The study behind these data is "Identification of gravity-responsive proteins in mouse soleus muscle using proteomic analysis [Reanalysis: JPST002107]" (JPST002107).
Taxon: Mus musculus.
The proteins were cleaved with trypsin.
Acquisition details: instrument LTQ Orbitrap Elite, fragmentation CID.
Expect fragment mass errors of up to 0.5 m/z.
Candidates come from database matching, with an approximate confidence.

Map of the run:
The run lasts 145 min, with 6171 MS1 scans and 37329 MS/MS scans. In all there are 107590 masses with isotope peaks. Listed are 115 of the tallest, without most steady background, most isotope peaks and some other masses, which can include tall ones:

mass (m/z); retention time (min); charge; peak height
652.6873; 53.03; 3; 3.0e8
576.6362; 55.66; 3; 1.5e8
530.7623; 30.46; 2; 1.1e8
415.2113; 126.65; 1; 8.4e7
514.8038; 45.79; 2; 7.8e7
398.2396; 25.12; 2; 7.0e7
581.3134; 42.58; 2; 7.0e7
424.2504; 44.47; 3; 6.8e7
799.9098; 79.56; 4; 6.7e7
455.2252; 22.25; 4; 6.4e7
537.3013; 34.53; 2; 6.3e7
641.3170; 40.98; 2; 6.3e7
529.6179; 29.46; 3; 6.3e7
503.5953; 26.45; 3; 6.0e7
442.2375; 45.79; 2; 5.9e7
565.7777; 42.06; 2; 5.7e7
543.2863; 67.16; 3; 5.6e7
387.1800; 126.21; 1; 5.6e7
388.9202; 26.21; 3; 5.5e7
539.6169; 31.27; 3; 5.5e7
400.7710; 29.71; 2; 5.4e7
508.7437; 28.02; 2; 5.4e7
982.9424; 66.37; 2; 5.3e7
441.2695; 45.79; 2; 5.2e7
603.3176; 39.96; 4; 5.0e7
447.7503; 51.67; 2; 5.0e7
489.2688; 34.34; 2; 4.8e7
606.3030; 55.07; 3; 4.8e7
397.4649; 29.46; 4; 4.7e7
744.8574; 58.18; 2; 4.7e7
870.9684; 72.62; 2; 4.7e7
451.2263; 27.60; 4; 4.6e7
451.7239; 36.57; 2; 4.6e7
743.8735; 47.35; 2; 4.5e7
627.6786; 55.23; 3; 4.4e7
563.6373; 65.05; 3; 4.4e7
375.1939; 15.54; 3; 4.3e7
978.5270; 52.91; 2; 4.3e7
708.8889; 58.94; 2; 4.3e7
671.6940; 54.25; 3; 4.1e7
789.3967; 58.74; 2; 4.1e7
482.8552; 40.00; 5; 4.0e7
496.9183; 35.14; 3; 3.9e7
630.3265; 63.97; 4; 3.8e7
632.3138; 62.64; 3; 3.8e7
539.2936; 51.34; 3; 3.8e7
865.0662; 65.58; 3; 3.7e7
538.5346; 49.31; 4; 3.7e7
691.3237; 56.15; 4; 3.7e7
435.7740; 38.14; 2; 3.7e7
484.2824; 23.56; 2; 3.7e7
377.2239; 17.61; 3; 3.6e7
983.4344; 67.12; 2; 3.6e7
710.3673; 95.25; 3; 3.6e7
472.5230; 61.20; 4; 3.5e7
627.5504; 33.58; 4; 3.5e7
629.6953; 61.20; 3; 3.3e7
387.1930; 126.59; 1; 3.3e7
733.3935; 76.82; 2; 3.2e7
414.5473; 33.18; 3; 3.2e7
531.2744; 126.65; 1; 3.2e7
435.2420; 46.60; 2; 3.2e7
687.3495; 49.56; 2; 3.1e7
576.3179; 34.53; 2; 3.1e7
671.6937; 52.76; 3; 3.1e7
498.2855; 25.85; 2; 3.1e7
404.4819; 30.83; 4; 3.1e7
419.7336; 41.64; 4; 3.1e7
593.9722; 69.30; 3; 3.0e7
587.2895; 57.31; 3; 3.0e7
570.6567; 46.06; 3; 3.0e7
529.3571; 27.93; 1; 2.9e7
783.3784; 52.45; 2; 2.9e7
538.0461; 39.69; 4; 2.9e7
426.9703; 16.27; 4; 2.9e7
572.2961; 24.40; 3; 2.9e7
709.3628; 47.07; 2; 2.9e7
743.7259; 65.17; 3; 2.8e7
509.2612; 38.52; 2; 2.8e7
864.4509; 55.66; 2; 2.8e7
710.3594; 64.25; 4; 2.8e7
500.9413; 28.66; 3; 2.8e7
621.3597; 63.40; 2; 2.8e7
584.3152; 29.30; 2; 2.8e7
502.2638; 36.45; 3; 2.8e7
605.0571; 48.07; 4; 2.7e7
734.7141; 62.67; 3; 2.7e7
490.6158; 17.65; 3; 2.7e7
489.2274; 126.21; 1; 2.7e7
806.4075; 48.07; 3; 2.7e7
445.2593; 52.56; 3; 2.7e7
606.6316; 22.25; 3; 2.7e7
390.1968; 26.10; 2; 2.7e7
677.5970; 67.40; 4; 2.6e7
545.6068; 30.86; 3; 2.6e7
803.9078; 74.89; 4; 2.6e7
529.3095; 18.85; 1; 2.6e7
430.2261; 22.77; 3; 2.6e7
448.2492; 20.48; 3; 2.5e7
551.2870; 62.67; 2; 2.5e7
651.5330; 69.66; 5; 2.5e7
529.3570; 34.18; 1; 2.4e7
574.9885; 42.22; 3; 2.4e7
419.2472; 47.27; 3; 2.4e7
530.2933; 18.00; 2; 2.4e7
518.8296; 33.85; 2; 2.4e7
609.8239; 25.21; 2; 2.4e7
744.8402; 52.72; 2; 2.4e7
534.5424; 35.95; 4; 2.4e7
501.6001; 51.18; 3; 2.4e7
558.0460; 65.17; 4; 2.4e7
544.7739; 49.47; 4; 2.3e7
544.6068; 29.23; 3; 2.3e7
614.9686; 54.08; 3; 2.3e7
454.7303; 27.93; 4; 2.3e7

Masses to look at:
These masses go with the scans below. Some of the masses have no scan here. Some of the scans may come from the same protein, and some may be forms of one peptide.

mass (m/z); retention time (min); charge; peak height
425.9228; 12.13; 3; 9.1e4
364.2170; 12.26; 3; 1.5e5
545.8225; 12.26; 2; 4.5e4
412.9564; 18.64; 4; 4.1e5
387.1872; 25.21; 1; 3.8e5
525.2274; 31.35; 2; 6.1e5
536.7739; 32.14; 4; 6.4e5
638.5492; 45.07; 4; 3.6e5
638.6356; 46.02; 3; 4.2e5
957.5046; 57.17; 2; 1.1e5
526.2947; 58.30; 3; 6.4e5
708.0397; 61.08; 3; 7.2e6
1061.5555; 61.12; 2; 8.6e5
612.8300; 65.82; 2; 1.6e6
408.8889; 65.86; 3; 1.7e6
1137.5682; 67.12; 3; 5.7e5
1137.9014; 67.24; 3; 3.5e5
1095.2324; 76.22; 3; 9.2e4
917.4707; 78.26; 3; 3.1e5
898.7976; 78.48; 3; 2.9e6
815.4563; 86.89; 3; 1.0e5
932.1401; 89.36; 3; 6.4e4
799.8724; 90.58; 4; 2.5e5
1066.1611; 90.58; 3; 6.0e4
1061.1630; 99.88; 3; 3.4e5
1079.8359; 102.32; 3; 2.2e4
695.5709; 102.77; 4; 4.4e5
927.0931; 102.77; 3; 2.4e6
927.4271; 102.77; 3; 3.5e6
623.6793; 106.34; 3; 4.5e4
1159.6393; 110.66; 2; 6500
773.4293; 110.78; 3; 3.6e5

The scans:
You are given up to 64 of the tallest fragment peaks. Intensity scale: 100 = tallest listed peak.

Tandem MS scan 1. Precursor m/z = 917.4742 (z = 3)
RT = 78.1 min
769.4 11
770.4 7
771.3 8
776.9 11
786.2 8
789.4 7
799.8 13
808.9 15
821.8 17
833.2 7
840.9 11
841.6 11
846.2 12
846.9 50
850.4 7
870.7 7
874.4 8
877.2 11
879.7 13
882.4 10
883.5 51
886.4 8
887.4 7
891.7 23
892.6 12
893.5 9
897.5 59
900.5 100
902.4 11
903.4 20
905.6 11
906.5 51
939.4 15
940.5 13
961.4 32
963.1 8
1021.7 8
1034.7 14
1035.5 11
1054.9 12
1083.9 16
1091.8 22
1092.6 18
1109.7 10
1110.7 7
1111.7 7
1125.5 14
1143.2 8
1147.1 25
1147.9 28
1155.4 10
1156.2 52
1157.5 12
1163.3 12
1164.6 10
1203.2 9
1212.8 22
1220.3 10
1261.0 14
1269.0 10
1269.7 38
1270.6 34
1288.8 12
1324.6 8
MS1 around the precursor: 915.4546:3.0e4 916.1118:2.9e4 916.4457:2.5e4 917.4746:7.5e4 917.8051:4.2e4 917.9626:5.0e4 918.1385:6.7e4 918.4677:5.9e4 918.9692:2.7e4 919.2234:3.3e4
Possible identities: none found

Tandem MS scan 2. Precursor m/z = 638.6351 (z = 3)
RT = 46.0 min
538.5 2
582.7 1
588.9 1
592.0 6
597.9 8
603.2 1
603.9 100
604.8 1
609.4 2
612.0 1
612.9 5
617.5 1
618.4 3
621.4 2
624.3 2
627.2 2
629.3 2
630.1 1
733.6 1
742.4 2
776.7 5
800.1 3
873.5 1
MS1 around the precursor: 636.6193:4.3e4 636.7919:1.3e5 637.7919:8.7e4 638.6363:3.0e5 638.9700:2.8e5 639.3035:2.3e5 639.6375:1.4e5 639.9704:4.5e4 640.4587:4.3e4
Possible identities: unassigned

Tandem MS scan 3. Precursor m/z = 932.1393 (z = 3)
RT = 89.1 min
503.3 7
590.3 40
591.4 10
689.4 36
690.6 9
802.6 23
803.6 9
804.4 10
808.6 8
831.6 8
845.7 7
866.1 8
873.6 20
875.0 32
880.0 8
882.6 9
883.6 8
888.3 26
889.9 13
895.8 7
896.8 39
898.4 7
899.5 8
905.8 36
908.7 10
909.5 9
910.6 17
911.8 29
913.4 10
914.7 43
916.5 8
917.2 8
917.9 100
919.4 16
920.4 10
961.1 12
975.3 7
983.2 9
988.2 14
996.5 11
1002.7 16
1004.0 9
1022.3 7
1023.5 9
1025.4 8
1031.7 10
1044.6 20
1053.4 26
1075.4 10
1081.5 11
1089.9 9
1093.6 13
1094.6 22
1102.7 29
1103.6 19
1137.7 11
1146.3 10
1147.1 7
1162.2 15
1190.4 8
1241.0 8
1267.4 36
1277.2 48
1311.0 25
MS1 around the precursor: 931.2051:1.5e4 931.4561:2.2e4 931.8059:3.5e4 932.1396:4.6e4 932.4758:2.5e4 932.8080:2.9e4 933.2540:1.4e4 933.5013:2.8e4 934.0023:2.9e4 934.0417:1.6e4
Possible identities: not identified

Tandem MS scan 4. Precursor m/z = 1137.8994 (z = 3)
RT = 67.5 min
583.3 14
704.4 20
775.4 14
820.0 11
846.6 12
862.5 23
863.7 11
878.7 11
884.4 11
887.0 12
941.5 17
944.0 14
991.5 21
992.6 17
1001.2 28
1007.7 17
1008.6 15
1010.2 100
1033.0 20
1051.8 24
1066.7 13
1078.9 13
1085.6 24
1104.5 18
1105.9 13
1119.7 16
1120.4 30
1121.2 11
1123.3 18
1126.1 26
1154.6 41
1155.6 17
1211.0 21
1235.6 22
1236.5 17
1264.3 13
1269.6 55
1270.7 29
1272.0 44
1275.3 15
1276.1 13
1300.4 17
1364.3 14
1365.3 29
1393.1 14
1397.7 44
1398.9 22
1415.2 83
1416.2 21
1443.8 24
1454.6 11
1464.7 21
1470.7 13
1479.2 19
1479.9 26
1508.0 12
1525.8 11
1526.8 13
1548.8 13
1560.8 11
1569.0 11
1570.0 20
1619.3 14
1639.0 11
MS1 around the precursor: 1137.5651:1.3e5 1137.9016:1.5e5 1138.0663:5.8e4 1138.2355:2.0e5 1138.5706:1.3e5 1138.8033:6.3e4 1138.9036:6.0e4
Possible identities: {"ASTHETWAYGK[Carboxymethyl]EQILLQKDYESASLTEVR": "likely, 65%"}
Source protein: Alpha-actinin-2 (Actn2, Q9JI91), if the peptide is right
Assignments:
  704.4 y6
  775.4 y7
  820.0 y14(2+)
  862.5 y8
  884.4 b8
  944.0 b16(2+)
  991.5 y9
  1104.5 b10
  1120.4 b19-H2O(2+)
  1154.6 y10
  1155.6 y10 isotope
  1269.6 y11
  1270.7 y11 isotope
  1300.4 y22(2+)
  1393.1 y23(2+)
  1397.7 y12
  1398.9 y12 isotope
  1443.8 y24(2+)
  1525.8 y13
  1526.8 y13 isotope
  1560.8 b27-H2O(2+)
  1570.0 b27(2+)
  1619.3 b28(2+)

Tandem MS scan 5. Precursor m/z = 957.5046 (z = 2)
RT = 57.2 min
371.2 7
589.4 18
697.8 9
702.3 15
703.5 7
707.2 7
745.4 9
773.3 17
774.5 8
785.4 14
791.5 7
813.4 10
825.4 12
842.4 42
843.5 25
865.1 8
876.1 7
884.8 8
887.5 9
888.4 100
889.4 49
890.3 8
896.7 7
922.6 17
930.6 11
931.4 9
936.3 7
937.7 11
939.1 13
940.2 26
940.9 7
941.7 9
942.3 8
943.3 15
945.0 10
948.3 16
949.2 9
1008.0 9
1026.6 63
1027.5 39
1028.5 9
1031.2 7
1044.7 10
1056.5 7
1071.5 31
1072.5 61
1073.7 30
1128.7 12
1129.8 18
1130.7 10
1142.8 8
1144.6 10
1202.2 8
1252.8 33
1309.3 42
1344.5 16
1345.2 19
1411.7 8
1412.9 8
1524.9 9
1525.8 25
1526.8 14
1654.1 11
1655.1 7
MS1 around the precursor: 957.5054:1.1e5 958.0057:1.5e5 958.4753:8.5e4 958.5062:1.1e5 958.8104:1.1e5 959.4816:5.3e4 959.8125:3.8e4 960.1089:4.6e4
Possible identities: {"RQFAAQAN[Deamidated]AIGPWIQNK": "near certain, 98%"}
Source protein: Alpha-actinin-2 (Actn2, Q9JI91)
Assignments:
  371.2 y3-H2O
  702.3 b6
  745.4 a7
  773.3 b7
  774.5 b7 isotope
  785.4 y6
  825.4 y7-NH3
  842.4 y7
  843.5 y7 isotope
  888.4 b8
  889.4 b8 isotope
  942.3 b9-NH3
  948.3 precursor-H2O(2+)
  1026.6 y9
  1027.5 y9 isotope
  1072.5 b10
  1411.7 y13
  1525.8 b14
  1526.8 b14 isotope

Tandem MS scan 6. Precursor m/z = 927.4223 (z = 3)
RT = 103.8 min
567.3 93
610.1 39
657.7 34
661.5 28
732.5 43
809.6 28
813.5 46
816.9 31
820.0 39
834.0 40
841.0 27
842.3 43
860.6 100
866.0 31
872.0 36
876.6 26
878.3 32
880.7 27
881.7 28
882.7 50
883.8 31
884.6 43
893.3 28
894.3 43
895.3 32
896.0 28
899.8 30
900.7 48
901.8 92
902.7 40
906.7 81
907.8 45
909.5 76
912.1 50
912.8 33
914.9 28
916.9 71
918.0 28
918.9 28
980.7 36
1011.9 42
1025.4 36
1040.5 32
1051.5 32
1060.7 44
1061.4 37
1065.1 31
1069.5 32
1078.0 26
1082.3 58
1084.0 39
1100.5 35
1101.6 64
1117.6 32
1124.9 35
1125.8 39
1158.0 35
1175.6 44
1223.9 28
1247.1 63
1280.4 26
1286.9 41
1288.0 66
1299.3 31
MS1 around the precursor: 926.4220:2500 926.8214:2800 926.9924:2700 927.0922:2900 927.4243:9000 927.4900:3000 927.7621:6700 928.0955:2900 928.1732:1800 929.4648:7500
Possible identities: unassigned

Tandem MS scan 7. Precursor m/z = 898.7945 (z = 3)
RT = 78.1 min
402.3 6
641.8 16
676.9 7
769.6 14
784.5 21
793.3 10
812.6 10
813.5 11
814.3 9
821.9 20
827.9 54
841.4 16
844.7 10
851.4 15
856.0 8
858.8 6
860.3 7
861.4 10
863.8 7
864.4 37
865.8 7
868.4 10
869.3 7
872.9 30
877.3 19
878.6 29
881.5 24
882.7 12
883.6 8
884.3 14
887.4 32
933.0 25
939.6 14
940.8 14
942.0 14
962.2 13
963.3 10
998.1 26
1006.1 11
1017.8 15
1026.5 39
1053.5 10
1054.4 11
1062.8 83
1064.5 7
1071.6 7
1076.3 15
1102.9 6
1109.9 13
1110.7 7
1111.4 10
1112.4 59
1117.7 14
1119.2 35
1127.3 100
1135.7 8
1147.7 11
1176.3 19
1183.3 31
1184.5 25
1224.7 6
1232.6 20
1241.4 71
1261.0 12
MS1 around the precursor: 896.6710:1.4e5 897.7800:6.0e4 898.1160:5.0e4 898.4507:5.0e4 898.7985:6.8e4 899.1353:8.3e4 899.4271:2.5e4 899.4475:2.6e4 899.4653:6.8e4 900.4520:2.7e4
Possible identities: {"NVN[Deamidated]IQNFHTSWKDGLGLC[Carbamidomethyl]ALIHR": "likely, 70%", "NVNIQ[Deamidated]NFHTSWKDGLGLC[Carbamidomethyl]ALIHR": "long shot, 15%", "N[Deamidated]VNIQNFHTSWKDGLGLC[Carbamidomethyl]ALIHR": "long shot, 10%"}
Source protein: Alpha-actinin-2 (Actn2, Q9JI91)
Assignments for the leading candidate:
  676.9 y12(2+)
  769.6 y6
  784.5 b13-H2O(2+)
  793.3 b13(2+)
  814.3 b7-NH3
  821.9 b14(2+)
  827.9 y21(3+)
  863.8 y15(2+)
  878.6 b15(2+)
  939.6 y8
  1006.1 y17(2+)
  1062.8 y18(2+)
  1109.9 y10
  1110.7 y10 isotope
  1127.3 y19(2+)
  1135.7 b20(2+)
  1183.3 b21-H2O(2+) or y20(2+)
  1224.7 y11
  1241.4 y21(2+)
  1261.0 b22(2+)

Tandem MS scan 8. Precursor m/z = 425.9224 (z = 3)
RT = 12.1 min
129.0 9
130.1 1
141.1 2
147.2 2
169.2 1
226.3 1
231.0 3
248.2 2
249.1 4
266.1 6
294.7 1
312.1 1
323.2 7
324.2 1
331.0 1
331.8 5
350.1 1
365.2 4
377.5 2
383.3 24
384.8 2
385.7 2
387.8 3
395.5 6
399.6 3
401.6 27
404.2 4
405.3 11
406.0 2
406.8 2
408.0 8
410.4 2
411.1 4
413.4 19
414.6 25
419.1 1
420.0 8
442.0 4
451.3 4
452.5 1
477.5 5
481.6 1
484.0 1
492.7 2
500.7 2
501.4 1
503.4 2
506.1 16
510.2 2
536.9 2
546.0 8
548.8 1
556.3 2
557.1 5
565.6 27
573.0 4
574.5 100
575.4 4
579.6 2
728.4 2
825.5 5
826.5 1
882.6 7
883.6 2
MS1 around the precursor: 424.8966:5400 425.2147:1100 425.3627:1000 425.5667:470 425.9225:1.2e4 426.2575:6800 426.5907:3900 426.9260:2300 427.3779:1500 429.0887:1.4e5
Possible identities: {"KHK[Carbamidomethyl]PPKVQEK": "likely, 70%"}
Source protein: Alpha-actinin-2 (Actn2, Q9JI91), if the peptide is right
Assignments:
  129.0 y1-H2O
  147.2 y1
  249.1 b2-NH3
  266.1 b2
  323.2 b5(2+)
  383.3 y9(3+)
  404.2 y3
  413.4 y7(2+)
  420.0 precursor-H2O(3+)
  451.3 b3
  452.5 b3 isotope
  500.7 b8(2+)
  503.4 y4
  506.1 y8(2+)
  565.6 b9(2+) or y9-H2O(2+)
  574.5 y9(2+)
  825.5 y7
  826.5 y7 isotope

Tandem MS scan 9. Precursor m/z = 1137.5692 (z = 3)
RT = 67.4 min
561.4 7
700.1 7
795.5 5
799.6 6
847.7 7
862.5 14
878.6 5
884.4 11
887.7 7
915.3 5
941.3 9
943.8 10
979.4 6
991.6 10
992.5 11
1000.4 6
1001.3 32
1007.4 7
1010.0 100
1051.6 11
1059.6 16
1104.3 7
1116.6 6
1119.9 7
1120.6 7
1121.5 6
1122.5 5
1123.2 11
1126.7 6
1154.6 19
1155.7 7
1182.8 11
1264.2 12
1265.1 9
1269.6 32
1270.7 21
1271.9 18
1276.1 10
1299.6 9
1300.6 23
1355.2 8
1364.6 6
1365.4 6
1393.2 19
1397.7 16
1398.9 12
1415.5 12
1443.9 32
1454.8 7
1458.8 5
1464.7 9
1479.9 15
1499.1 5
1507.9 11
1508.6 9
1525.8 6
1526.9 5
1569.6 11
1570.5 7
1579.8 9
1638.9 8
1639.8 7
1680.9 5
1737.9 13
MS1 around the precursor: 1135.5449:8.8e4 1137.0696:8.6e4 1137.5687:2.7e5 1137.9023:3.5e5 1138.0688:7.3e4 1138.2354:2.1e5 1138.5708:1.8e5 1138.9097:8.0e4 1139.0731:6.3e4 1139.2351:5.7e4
Possible identities: {"ASTHETWAYGK[Carbamidomethyl]EQILLQKDYESASLTEVR": "toss-up, 55%", "ASTHETWAYGKE[Carbamidomethyl]QILLQKDYESASLTEVR": "long shot, 15%"}
Source protein: Alpha-actinin-2 (Actn2, Q9JI91), if the peptide is right
Assignments for the leading candidate:
  795.5 b7-H2O
  862.5 y8
  884.4 b8
  943.8 b16(2+)
  991.6 y9
  1051.6 y26(3+)
  1154.6 y10
  1155.7 y10 isotope
  1182.8 y20(2+)
  1264.2 y21(2+)
  1269.6 y11
  1270.7 y11 isotope
  1299.6 y22(2+)
  1393.2 y23(2+)
  1397.7 y12
  1507.9 y25(2+) or y13-H2O
  1525.8 y13
  1526.9 y13 isotope
  1569.6 b27(2+)
  1638.9 y14
  1639.8 y14 isotope

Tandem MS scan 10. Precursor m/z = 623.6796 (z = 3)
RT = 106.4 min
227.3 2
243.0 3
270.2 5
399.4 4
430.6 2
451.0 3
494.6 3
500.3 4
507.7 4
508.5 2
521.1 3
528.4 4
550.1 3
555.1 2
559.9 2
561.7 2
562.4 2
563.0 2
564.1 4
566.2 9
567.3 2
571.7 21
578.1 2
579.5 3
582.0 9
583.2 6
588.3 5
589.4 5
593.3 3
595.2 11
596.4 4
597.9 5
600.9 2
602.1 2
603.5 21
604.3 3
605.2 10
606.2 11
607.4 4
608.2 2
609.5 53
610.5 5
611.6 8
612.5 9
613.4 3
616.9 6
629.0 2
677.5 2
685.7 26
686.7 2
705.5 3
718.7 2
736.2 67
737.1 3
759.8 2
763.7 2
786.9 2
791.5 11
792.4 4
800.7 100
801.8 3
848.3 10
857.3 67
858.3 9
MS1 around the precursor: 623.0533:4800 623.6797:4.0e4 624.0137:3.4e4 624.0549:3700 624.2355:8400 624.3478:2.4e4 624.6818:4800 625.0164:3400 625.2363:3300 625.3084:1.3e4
Possible identities: {"[Carbamyl]-LLETIDQLHLEFAKR": "very likely, 85%"}
Source protein: Alpha-actinin-2 (Actn2, Q9JI91)
Assignments:
  270.2 b2
  399.4 b3
  500.3 b4
  571.7 y9(2+) or y14(3+)
  595.2 b5-H2O
  596.4 b5-H2O isotope
  629.0 y10(2+)
  685.7 y11(2+)
  736.2 y12(2+)
  791.5 y13-H2O(2+)
  800.7 y13(2+)
  848.3 b14(2+) or y14-H2O(2+)
  857.3 y14(2+)

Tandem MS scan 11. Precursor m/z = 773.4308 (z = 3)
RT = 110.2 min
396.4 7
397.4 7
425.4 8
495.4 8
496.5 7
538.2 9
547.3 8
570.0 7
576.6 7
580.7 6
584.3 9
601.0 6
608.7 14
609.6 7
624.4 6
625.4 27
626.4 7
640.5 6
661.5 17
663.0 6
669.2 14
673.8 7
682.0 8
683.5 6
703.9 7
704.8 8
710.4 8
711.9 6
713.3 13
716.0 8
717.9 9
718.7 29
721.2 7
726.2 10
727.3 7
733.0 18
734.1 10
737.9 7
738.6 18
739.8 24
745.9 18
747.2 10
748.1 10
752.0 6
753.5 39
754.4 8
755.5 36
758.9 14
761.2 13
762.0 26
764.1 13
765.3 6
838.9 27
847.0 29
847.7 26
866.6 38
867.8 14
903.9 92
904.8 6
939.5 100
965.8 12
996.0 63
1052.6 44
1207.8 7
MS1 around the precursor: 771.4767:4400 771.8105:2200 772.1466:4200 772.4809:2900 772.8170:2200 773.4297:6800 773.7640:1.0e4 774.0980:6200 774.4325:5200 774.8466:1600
Possible identities: {"QSILAIQNEVEKVIQSYSIR": "near certain, 99%"}
Source protein: Alpha-actinin-2 (Actn2, Q9JI91)
Assignments:
  495.4 b5-H2O
  538.2 y4
  625.4 y5
  661.5 y11(2+)
  726.2 y12(2+)
  753.5 y6
  847.0 y14(2+)
  847.7 b15(2+)
  866.6 y7
  903.9 y15(2+)
  939.5 y16(2+)
  965.8 y8
  996.0 y17(2+)
  1207.8 b11-H2O

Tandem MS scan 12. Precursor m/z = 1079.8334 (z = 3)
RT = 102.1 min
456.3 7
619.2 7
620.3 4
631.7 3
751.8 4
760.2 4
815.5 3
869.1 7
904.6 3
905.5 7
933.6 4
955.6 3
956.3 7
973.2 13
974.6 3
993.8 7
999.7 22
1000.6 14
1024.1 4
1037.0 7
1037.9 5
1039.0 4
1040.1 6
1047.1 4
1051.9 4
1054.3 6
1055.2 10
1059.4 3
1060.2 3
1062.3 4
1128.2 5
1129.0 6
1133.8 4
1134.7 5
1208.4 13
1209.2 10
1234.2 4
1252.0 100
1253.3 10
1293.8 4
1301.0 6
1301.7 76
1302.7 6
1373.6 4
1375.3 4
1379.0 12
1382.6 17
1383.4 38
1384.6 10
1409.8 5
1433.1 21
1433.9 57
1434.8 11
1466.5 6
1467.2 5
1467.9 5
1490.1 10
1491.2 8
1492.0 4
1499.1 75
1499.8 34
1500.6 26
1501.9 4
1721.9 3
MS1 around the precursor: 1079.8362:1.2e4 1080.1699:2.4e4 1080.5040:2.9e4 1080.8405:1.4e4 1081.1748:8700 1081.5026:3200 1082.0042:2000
Possible identities: {"[Carbamidomethyl]-AIMTYVSC[Carbamidomethyl]FYHAFAGAEQAETAANRIC[Carbamidomethyl]K": "toss-up, 60%"}
Source protein: Alpha-actinin-2 (Actn2, Q9JI91) (or a close relative), if the peptide is right
Assignments:
  456.3 b4-H2O
  619.2 b5-H2O
  760.2 y14(2+)
  869.1 y16(2+)
  904.6 y17(2+)
  933.6 y8
  973.2 y18(2+)
  999.7 y26(3+)
  1128.2 y20(2+)
  1208.4 y21(2+)
  1252.0 y22(2+)
  1382.6 y24(2+)
  1409.8 b25(2+)
  1433.1 y25(2+)
  1466.5 b26(2+)
  1490.1 y26-NH3(2+) or y26-H2O(2+)
  1499.1 y26(2+)

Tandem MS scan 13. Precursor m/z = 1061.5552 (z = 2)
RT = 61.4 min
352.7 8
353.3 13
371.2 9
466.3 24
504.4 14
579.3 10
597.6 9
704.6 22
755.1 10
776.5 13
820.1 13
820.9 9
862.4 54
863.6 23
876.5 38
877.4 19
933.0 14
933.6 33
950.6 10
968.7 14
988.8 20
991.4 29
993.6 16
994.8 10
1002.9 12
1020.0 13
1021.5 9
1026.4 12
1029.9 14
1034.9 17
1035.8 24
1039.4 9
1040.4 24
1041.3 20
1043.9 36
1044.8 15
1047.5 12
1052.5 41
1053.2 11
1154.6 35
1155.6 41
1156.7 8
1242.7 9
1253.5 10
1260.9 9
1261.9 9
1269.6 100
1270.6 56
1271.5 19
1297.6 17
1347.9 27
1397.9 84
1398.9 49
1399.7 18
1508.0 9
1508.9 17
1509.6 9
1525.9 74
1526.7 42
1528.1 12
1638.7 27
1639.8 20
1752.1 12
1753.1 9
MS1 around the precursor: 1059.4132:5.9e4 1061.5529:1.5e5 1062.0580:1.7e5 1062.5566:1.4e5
Possible identities: {"EQILLQKDYESASLTEVR": "near certain, 99%"}
Source protein: Alpha-actinin-2 (Actn2, Q9JI91)
Assignments:
  353.3 b3-H2O
  371.2 b3
  466.3 b4-H2O
  504.4 y4
  579.3 b5-H2O
  704.6 y6
  820.1 y14(2+)
  862.4 y8
  863.6 y8 isotope
  876.5 y15(2+)
  933.0 y16(2+)
  950.6 b8-H2O
  968.7 b8
  991.4 y9
  1052.5 precursor-H2O(2+)
  1154.6 y10
  1242.7 b10-H2O
  1269.6 y11
  1270.6 y11 isotope
  1397.9 y12
  1398.9 y12 isotope
  1525.9 y13
  1526.7 y13 isotope
  1638.7 y14
  1639.8 y14 isotope
  1752.1 y15
  1753.1 y15 isotope

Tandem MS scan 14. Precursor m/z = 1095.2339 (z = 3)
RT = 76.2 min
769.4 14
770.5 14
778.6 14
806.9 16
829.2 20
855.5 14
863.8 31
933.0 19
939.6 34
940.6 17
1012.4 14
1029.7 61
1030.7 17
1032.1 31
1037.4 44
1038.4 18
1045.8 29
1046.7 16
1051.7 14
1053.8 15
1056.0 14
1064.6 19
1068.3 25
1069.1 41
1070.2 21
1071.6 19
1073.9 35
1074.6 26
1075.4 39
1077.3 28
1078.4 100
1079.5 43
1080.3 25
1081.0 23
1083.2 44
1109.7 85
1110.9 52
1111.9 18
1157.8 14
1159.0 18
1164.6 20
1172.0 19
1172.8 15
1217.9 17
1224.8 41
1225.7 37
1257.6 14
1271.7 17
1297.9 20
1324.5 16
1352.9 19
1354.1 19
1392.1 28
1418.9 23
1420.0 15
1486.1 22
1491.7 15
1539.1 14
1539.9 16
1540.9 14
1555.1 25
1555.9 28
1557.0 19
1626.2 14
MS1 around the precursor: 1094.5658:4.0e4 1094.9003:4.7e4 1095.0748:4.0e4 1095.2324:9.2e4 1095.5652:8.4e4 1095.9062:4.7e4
Possible identities: {"TAPYRNVNIQNFHTSWKDGLGLC[Carbamidomethyl]ALIHR picked at isotope +2": "very likely, 95%"}
Source protein: Alpha-actinin-2 (Actn2, Q9JI91)
Assignments:
  769.4 y6
  778.6 b13(2+)
  829.2 b14(2+)
  863.8 y15(2+) or b15-H2O(2+)
  939.6 y8
  940.6 y8 isotope
  1029.7 b17(2+)
  1037.4 y26(3+)
  1109.7 y10
  1110.9 y10 isotope
  1157.8 b10
  1224.8 y11
  1225.7 y11 isotope
  1271.7 b11
  1352.9 y12
  1354.1 y12 isotope
  1418.9 b12
  1420.0 b12 isotope
  1486.1 b26(2+)
  1555.9 b13
  1557.0 b13 isotope

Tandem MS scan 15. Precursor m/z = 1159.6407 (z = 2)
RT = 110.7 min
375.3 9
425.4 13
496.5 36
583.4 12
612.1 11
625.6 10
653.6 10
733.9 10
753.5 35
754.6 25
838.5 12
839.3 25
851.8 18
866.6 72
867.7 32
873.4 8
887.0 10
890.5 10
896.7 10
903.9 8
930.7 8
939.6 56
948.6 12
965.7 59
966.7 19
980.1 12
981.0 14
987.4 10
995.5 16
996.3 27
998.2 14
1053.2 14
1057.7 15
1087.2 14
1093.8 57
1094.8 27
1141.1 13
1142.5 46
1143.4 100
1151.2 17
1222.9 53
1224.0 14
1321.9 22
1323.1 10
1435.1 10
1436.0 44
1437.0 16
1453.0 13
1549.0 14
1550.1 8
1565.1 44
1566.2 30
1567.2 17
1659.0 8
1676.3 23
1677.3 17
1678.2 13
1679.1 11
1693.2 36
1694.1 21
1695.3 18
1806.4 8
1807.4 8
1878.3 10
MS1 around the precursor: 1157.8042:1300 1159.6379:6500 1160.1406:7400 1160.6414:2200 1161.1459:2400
The same neutral mass as scan 11, in a different charge state and at about the same time. Recurring here: that scan's y5, y6, y7, y8 and y15(2+).
Possible identities: {"QSILAIQNEVEKVIQSYSIR": "near certain, 99%"}
Source protein: Alpha-actinin-2 (Actn2, Q9JI91)
Assignments:
  375.3 y3
  425.4 b4-NH3
  496.5 b5-NH3
  612.1 y10(2+)
  625.6 y5
  753.5 y6
  754.6 b7
  851.8 b8-NH3
  866.6 y7
  867.7 y7 isotope
  903.9 y15(2+)
  948.6 y8-NH3
  965.7 y8
  966.7 y8 isotope
  1093.8 y9
  1094.8 y9 isotope
  1222.9 y10
  1224.0 y10 isotope
  1321.9 y11
  1323.1 y11 isotope
  1436.0 b13-NH3
  1437.0 b13-NH3 isotope
  1453.0 b13
  1549.0 b14-NH3
  1550.1 b14-NH3 isotope
  1565.1 y13
  1566.2 y13 isotope
  1693.2 y14
  1694.1 b15
  1695.3 b15 isotope

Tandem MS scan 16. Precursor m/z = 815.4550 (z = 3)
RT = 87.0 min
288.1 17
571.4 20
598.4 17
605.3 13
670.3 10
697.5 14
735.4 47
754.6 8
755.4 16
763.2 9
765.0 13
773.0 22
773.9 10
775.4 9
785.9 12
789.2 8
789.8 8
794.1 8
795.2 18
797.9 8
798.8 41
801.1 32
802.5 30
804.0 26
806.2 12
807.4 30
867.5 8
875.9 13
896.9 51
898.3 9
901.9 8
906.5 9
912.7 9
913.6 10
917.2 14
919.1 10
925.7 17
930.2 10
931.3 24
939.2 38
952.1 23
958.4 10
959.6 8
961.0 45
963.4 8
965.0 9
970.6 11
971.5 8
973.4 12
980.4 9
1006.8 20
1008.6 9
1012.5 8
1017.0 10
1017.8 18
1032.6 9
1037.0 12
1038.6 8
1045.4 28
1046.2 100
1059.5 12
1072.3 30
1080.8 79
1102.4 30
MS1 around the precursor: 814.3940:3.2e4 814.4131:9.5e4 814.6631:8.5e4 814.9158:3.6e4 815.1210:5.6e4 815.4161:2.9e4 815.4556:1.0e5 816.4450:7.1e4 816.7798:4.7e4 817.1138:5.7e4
Possible identities: {"GAILGIQGEIQKIC[Carbamidomethyl]Q[Deamidated]TYGLRPK": "long shot, 35%", "GAILGIQGEIQKIC[Carbamidomethyl]QTYGLR[Deamidated]PK": "long shot, 15%", "GAILGIQGEIQKIC[Carbamidomethyl]QTYGLRPK picked at isotope +1": "long shot, 10%", "GAILGIQGEIQ[Deamidated]KIC[Carbamidomethyl]QTYGLRPK": "long shot, 10%"}
Source protein: Alpha-actinin-3 (Actn3, O88990), if the peptide is right
Assignments for the leading candidate:
  605.3 b12(2+)
  735.4 y19(3+)
  773.0 y20(3+)
  806.2 b15(2+)
  896.9 y15(2+)
  961.0 y16(2+)
  963.4 y8
  1017.0 y17(2+)
  1080.8 b11
  1102.4 y19(2+)

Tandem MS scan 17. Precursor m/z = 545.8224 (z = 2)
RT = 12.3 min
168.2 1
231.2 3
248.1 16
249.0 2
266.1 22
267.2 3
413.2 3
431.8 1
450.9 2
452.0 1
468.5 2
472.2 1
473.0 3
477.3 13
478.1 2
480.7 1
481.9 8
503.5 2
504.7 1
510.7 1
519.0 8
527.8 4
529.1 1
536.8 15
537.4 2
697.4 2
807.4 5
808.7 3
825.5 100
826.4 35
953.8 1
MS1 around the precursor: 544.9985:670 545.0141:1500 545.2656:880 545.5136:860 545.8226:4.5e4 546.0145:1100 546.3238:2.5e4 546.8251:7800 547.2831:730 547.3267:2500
Possible identities: {"HKPPKVQEK": "near certain, 99%"}
Source protein: Alpha-actinin-2 (Actn2, Q9JI91) (or a close relative)
Assignments:
  248.1 b2-H2O
  266.1 b2
  413.2 y7(2+)
  473.0 b8(2+)
  477.3 y8(2+)
  536.8 precursor-H2O(2+)
  807.4 y7-H2O
  825.5 y7
  826.4 y7 isotope

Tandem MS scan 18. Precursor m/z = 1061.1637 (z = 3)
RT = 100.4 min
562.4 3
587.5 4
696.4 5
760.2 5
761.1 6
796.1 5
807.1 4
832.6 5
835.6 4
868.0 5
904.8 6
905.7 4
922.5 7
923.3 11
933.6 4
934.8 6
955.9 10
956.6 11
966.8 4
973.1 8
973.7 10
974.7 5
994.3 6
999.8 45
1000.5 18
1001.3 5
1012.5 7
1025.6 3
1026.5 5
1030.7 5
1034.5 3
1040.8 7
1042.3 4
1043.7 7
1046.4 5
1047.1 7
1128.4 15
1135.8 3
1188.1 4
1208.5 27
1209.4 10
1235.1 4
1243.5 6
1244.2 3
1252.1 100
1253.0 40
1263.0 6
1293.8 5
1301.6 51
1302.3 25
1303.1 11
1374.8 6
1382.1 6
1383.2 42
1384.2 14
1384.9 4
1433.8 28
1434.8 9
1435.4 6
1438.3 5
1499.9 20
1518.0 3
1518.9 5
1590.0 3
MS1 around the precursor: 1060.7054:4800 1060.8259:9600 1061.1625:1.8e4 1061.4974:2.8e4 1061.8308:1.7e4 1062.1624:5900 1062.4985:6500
Possible identities: {"AIMTYVSC[Carbamidomethyl]FYHAFAGAEQ[Deamidated]AETAANRIC[Carbamidomethyl]K": "toss-up, 55%", "AIMTYVSC[Carbamidomethyl]FYHAFAGAEQAETAAN[Deamidated]RIC[Carbamidomethyl]K": "long shot, 20%"}
Source protein: Alpha-actinin-2 (Actn2, Q9JI91) (or a close relative), if the peptide is right
Assignments for the leading candidate:
  796.1 y15(2+)
  904.8 y17(2+)
  933.6 y8
  956.6 y25(3+)
  973.7 y18(2+)
  999.8 y26(3+)
  1128.4 y20(2+)
  1208.5 y21(2+) or a10
  1252.1 y22(2+)
  1301.6 y23(2+)
  1383.2 y24(2+)
  1433.8 y25(2+)
  1438.3 b26(2+)

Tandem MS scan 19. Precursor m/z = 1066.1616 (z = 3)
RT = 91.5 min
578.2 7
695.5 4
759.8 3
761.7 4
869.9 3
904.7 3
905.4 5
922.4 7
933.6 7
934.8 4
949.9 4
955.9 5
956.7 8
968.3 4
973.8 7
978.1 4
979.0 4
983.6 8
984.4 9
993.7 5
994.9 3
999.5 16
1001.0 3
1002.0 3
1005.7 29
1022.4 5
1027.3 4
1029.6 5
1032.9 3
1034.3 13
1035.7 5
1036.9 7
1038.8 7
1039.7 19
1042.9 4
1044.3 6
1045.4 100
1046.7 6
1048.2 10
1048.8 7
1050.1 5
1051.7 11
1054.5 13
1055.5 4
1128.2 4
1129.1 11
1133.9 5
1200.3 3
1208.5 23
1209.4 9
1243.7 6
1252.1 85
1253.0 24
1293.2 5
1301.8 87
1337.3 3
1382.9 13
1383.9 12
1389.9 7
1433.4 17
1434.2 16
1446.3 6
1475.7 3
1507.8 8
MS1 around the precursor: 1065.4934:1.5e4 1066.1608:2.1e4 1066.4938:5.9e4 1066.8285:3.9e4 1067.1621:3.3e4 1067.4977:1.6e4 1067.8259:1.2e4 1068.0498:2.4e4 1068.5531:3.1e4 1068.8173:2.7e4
Possible identities: {"AIM[Oxidation]TYVSC[Carbamidomethyl]FYHAFAGAEQAETAANRIC[Carbamidomethyl]K": "very likely, 90%"}
Source protein: Alpha-actinin-2 (Actn2, Q9JI91) (or a close relative)
Assignments:
  761.7 y6
  933.6 y8
  934.8 y8 isotope
  1054.5 y19(2+)
  1128.2 y20(2+)
  1208.5 y21(2+)
  1382.9 y24(2+)
  1433.4 y25(2+)

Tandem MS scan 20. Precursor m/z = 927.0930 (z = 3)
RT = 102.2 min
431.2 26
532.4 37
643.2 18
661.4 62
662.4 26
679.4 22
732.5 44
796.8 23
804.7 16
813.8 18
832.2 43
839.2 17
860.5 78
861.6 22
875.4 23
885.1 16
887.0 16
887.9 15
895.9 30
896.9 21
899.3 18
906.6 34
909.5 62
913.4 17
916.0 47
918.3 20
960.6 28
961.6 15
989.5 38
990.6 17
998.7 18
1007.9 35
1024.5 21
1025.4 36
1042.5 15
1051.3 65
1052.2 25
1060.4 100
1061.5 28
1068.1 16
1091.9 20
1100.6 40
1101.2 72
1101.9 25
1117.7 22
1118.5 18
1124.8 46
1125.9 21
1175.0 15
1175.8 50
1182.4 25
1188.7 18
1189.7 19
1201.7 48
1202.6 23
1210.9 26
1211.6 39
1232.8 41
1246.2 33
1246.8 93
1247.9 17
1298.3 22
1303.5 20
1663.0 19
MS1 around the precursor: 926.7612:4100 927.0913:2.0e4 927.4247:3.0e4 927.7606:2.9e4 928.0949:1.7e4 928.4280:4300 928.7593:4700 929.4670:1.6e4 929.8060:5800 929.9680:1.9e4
Possible identities: {"AIMTYVSC[Carbamidomethyl]FYHAFAGAEQAETAANR": "near certain, 99%"}
Source protein: Alpha-actinin-2 (Actn2, Q9JI91) (or a close relative)
Assignments:
  431.2 y4
  532.4 y5
  661.4 y6
  662.4 y6 isotope
  679.4 b6
  732.5 y7
  796.8 b13(2+)
  832.2 b14(2+)
  860.5 y8
  861.6 y8 isotope
  887.0 b16-H2O(2+)
  895.9 b16(2+)
  960.6 b17(2+)
  989.5 y9
  990.6 y9 isotope
  998.7 y18-H2O(2+)
  1007.9 y18(2+)
  1024.5 b18(2+)
  1051.3 y19(2+)
  1060.4 y10 or b19(2+)
  1100.6 y20(2+)
  1117.7 y11
  1118.5 y11 isotope
  1124.8 b20(2+)
  1175.0 b21(2+)
  1182.4 y21(2+)
  1188.7 y12
  1201.7 b22-H2O(2+)
  1210.9 b22(2+)
  1232.8 y22(2+)
  1246.2 b23(2+)
  1298.3 y23(2+)
  1303.5 b24(2+)

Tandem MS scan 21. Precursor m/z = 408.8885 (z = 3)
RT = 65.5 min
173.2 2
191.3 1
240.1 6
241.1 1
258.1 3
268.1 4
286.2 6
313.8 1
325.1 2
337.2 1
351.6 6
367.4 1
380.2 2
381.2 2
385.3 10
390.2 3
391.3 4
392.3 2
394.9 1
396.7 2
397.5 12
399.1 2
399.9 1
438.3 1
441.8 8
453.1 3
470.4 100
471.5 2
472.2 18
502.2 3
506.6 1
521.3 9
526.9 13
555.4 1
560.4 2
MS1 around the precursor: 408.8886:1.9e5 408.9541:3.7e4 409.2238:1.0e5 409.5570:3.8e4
Possible identities: {"DGLGLC[Carbamidomethyl]ALIHR": "near certain, 99%"}
Source protein: Alpha-actinin-2 (Actn2, Q9JI91)
Assignments:
  258.1 a3
  268.1 b3-H2O
  286.2 b3
  325.1 b4-H2O
  385.3 y6(2+)
  441.8 y7(2+)
  470.4 y8(2+)
  521.3 y4-NH3
  526.9 y9(2+)

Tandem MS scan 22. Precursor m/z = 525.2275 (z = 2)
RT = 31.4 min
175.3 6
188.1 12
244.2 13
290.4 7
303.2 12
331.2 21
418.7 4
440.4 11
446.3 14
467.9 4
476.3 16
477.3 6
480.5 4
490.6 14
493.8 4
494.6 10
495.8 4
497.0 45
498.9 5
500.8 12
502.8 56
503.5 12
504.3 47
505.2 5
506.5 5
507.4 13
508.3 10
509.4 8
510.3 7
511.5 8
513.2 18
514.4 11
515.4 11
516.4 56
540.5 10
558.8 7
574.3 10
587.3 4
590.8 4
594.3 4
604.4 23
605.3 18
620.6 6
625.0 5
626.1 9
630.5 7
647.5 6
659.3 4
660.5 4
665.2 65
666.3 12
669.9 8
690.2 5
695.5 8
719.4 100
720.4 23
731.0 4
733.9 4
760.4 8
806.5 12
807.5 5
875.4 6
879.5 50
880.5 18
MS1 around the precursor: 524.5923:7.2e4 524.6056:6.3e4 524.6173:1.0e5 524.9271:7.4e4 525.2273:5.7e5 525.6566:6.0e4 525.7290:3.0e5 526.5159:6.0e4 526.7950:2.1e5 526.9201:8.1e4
Possible identities: {"[Carbamidomethyl]-IC[Carbamidomethyl]DQWDR": "very likely, 90%"}
Source protein: Alpha-actinin-2 (Actn2, Q9JI91)
Assignments:
  175.3 y1
  290.4 y2
  303.2 a2
  331.2 b2
  440.4 y6(2+)
  446.3 b3
  476.3 y3
  477.3 y3 isotope
  516.4 precursor-H2O(2+)
  574.3 b4
  587.3 y4-NH3
  604.4 y4
  719.4 y5
  720.4 y5 isotope
  760.4 b5
  875.4 b6
  879.5 y6
  880.5 y6 isotope

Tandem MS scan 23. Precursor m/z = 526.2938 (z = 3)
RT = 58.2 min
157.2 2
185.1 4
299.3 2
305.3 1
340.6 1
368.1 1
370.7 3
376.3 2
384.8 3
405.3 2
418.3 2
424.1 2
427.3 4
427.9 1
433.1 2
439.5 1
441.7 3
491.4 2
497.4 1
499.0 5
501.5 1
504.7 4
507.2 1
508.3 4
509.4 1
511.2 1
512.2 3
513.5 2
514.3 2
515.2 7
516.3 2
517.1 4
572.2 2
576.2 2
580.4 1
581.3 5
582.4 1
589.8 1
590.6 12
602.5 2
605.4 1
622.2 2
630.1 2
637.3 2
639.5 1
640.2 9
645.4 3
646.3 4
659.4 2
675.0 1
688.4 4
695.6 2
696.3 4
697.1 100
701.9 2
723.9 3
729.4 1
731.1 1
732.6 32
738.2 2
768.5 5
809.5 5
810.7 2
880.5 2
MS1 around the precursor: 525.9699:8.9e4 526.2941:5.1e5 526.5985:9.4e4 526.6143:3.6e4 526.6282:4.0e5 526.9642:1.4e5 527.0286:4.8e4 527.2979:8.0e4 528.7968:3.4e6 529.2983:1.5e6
Possible identities: {"IANVNK[Carbamidomethyl]ALDYIASK": "likely, 65%"}
Source protein: Alpha-actinin-2 (Actn2, Q9JI91), if the peptide is right
Assignments:
  185.1 b2
  384.8 b7(2+)
  499.0 b9(2+)
  512.2 b5
  590.6 y10(2+)
  640.2 y11(2+)
  696.3 y6
  697.1 y12(2+)
  732.6 y13(2+)
  768.5 b7
  809.5 y7
  810.7 y7 isotope

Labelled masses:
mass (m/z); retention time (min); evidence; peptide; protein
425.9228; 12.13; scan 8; KHK[Carbamidomethyl]PPKVQEK (uncertain); Actn2, if the peptide is right
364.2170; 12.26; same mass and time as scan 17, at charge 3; HKPPKVQEK; Actn2 (or a close relative)
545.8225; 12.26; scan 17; HKPPKVQEK; Actn2 (or a close relative)
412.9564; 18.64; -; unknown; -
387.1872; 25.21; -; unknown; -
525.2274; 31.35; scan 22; [Carbamidomethyl]-IC[Carbamidomethyl]DQWDR; Actn2
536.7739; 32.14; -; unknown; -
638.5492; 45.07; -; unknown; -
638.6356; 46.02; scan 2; unknown; -
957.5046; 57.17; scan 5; RQFAAQAN[Deamidated]AIGPWIQNK; Actn2
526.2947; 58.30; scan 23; IANVNK[Carbamidomethyl]ALDYIASK (uncertain); Actn2, if the peptide is right
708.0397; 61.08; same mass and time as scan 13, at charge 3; EQILLQKDYESASLTEVR; Actn2
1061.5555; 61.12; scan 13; EQILLQKDYESASLTEVR; Actn2
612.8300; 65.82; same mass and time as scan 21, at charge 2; DGLGLC[Carbamidomethyl]ALIHR; Actn2
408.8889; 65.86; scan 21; DGLGLC[Carbamidomethyl]ALIHR; Actn2
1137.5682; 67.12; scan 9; ASTHETWAYGK[Carbamidomethyl]EQILLQKDYESASLTEVR (uncertain); Actn2, if the peptide is right
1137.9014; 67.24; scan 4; ASTHETWAYGK[Carboxymethyl]EQILLQKDYESASLTEVR (uncertain); Actn2, if the peptide is right
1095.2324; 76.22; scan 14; TAPYRNVNIQNFHTSWKDGLGLC[Carbamidomethyl]ALIHR picked at isotope +2; Actn2
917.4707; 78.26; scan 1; unknown; -
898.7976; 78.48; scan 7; NVN[Deamidated]IQNFHTSWKDGLGLC[Carbamidomethyl]ALIHR (site uncertain); Actn2
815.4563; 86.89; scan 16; GAILGIQGEIQKIC[Carbamidomethyl]Q[Deamidated]TYGLRPK (only a guess); Actn3, if the peptide is right
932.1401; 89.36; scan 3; unknown; -
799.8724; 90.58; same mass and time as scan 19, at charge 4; AIM[Oxidation]TYVSC[Carbamidomethyl]FYHAFAGAEQAETAANRIC[Carbamidomethyl]K; Actn2 (or a close relative)
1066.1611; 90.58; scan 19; AIM[Oxidation]TYVSC[Carbamidomethyl]FYHAFAGAEQAETAANRIC[Carbamidomethyl]K; Actn2 (or a close relative)
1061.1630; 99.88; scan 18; AIMTYVSC[Carbamidomethyl]FYHAFAGAEQ[Deamidated]AETAANRIC[Carbamidomethyl]K (uncertain); Actn2 (or a close relative), if the peptide is right
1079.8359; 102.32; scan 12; [Carbamidomethyl]-AIMTYVSC[Carbamidomethyl]FYHAFAGAEQAETAANRIC[Carbamidomethyl]K (uncertain); Actn2 (or a close relative), if the peptide is right
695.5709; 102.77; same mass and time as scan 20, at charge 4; AIMTYVSC[Carbamidomethyl]FYHAFAGAEQAETAANR; Actn2 (or a close relative)
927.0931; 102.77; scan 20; AIMTYVSC[Carbamidomethyl]FYHAFAGAEQAETAANR; Actn2 (or a close relative)
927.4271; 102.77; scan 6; unknown; -
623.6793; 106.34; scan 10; [Carbamyl]-LLETIDQLHLEFAKR; Actn2
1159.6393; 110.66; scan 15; QSILAIQNEVEKVIQSYSIR; Actn2
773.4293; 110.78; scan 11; QSILAIQNEVEKVIQSYSIR; Actn2

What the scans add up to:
- Scans 5, 7, 10, 11, 13, 14, 15, 17, 19, 20, 21 and 22: 11 peptides of Alpha-actinin-2 (Actn2, Q9JI91). These scans cover residues 165-192, 244-271, 330-338, 421-438, 486-492, 510-524, 573-592 and 640-656 of its 894 residues. 3 of the peptides could also come from a close relative. Scans 4, 8, 9, 12, 18 and 23 may belong here too.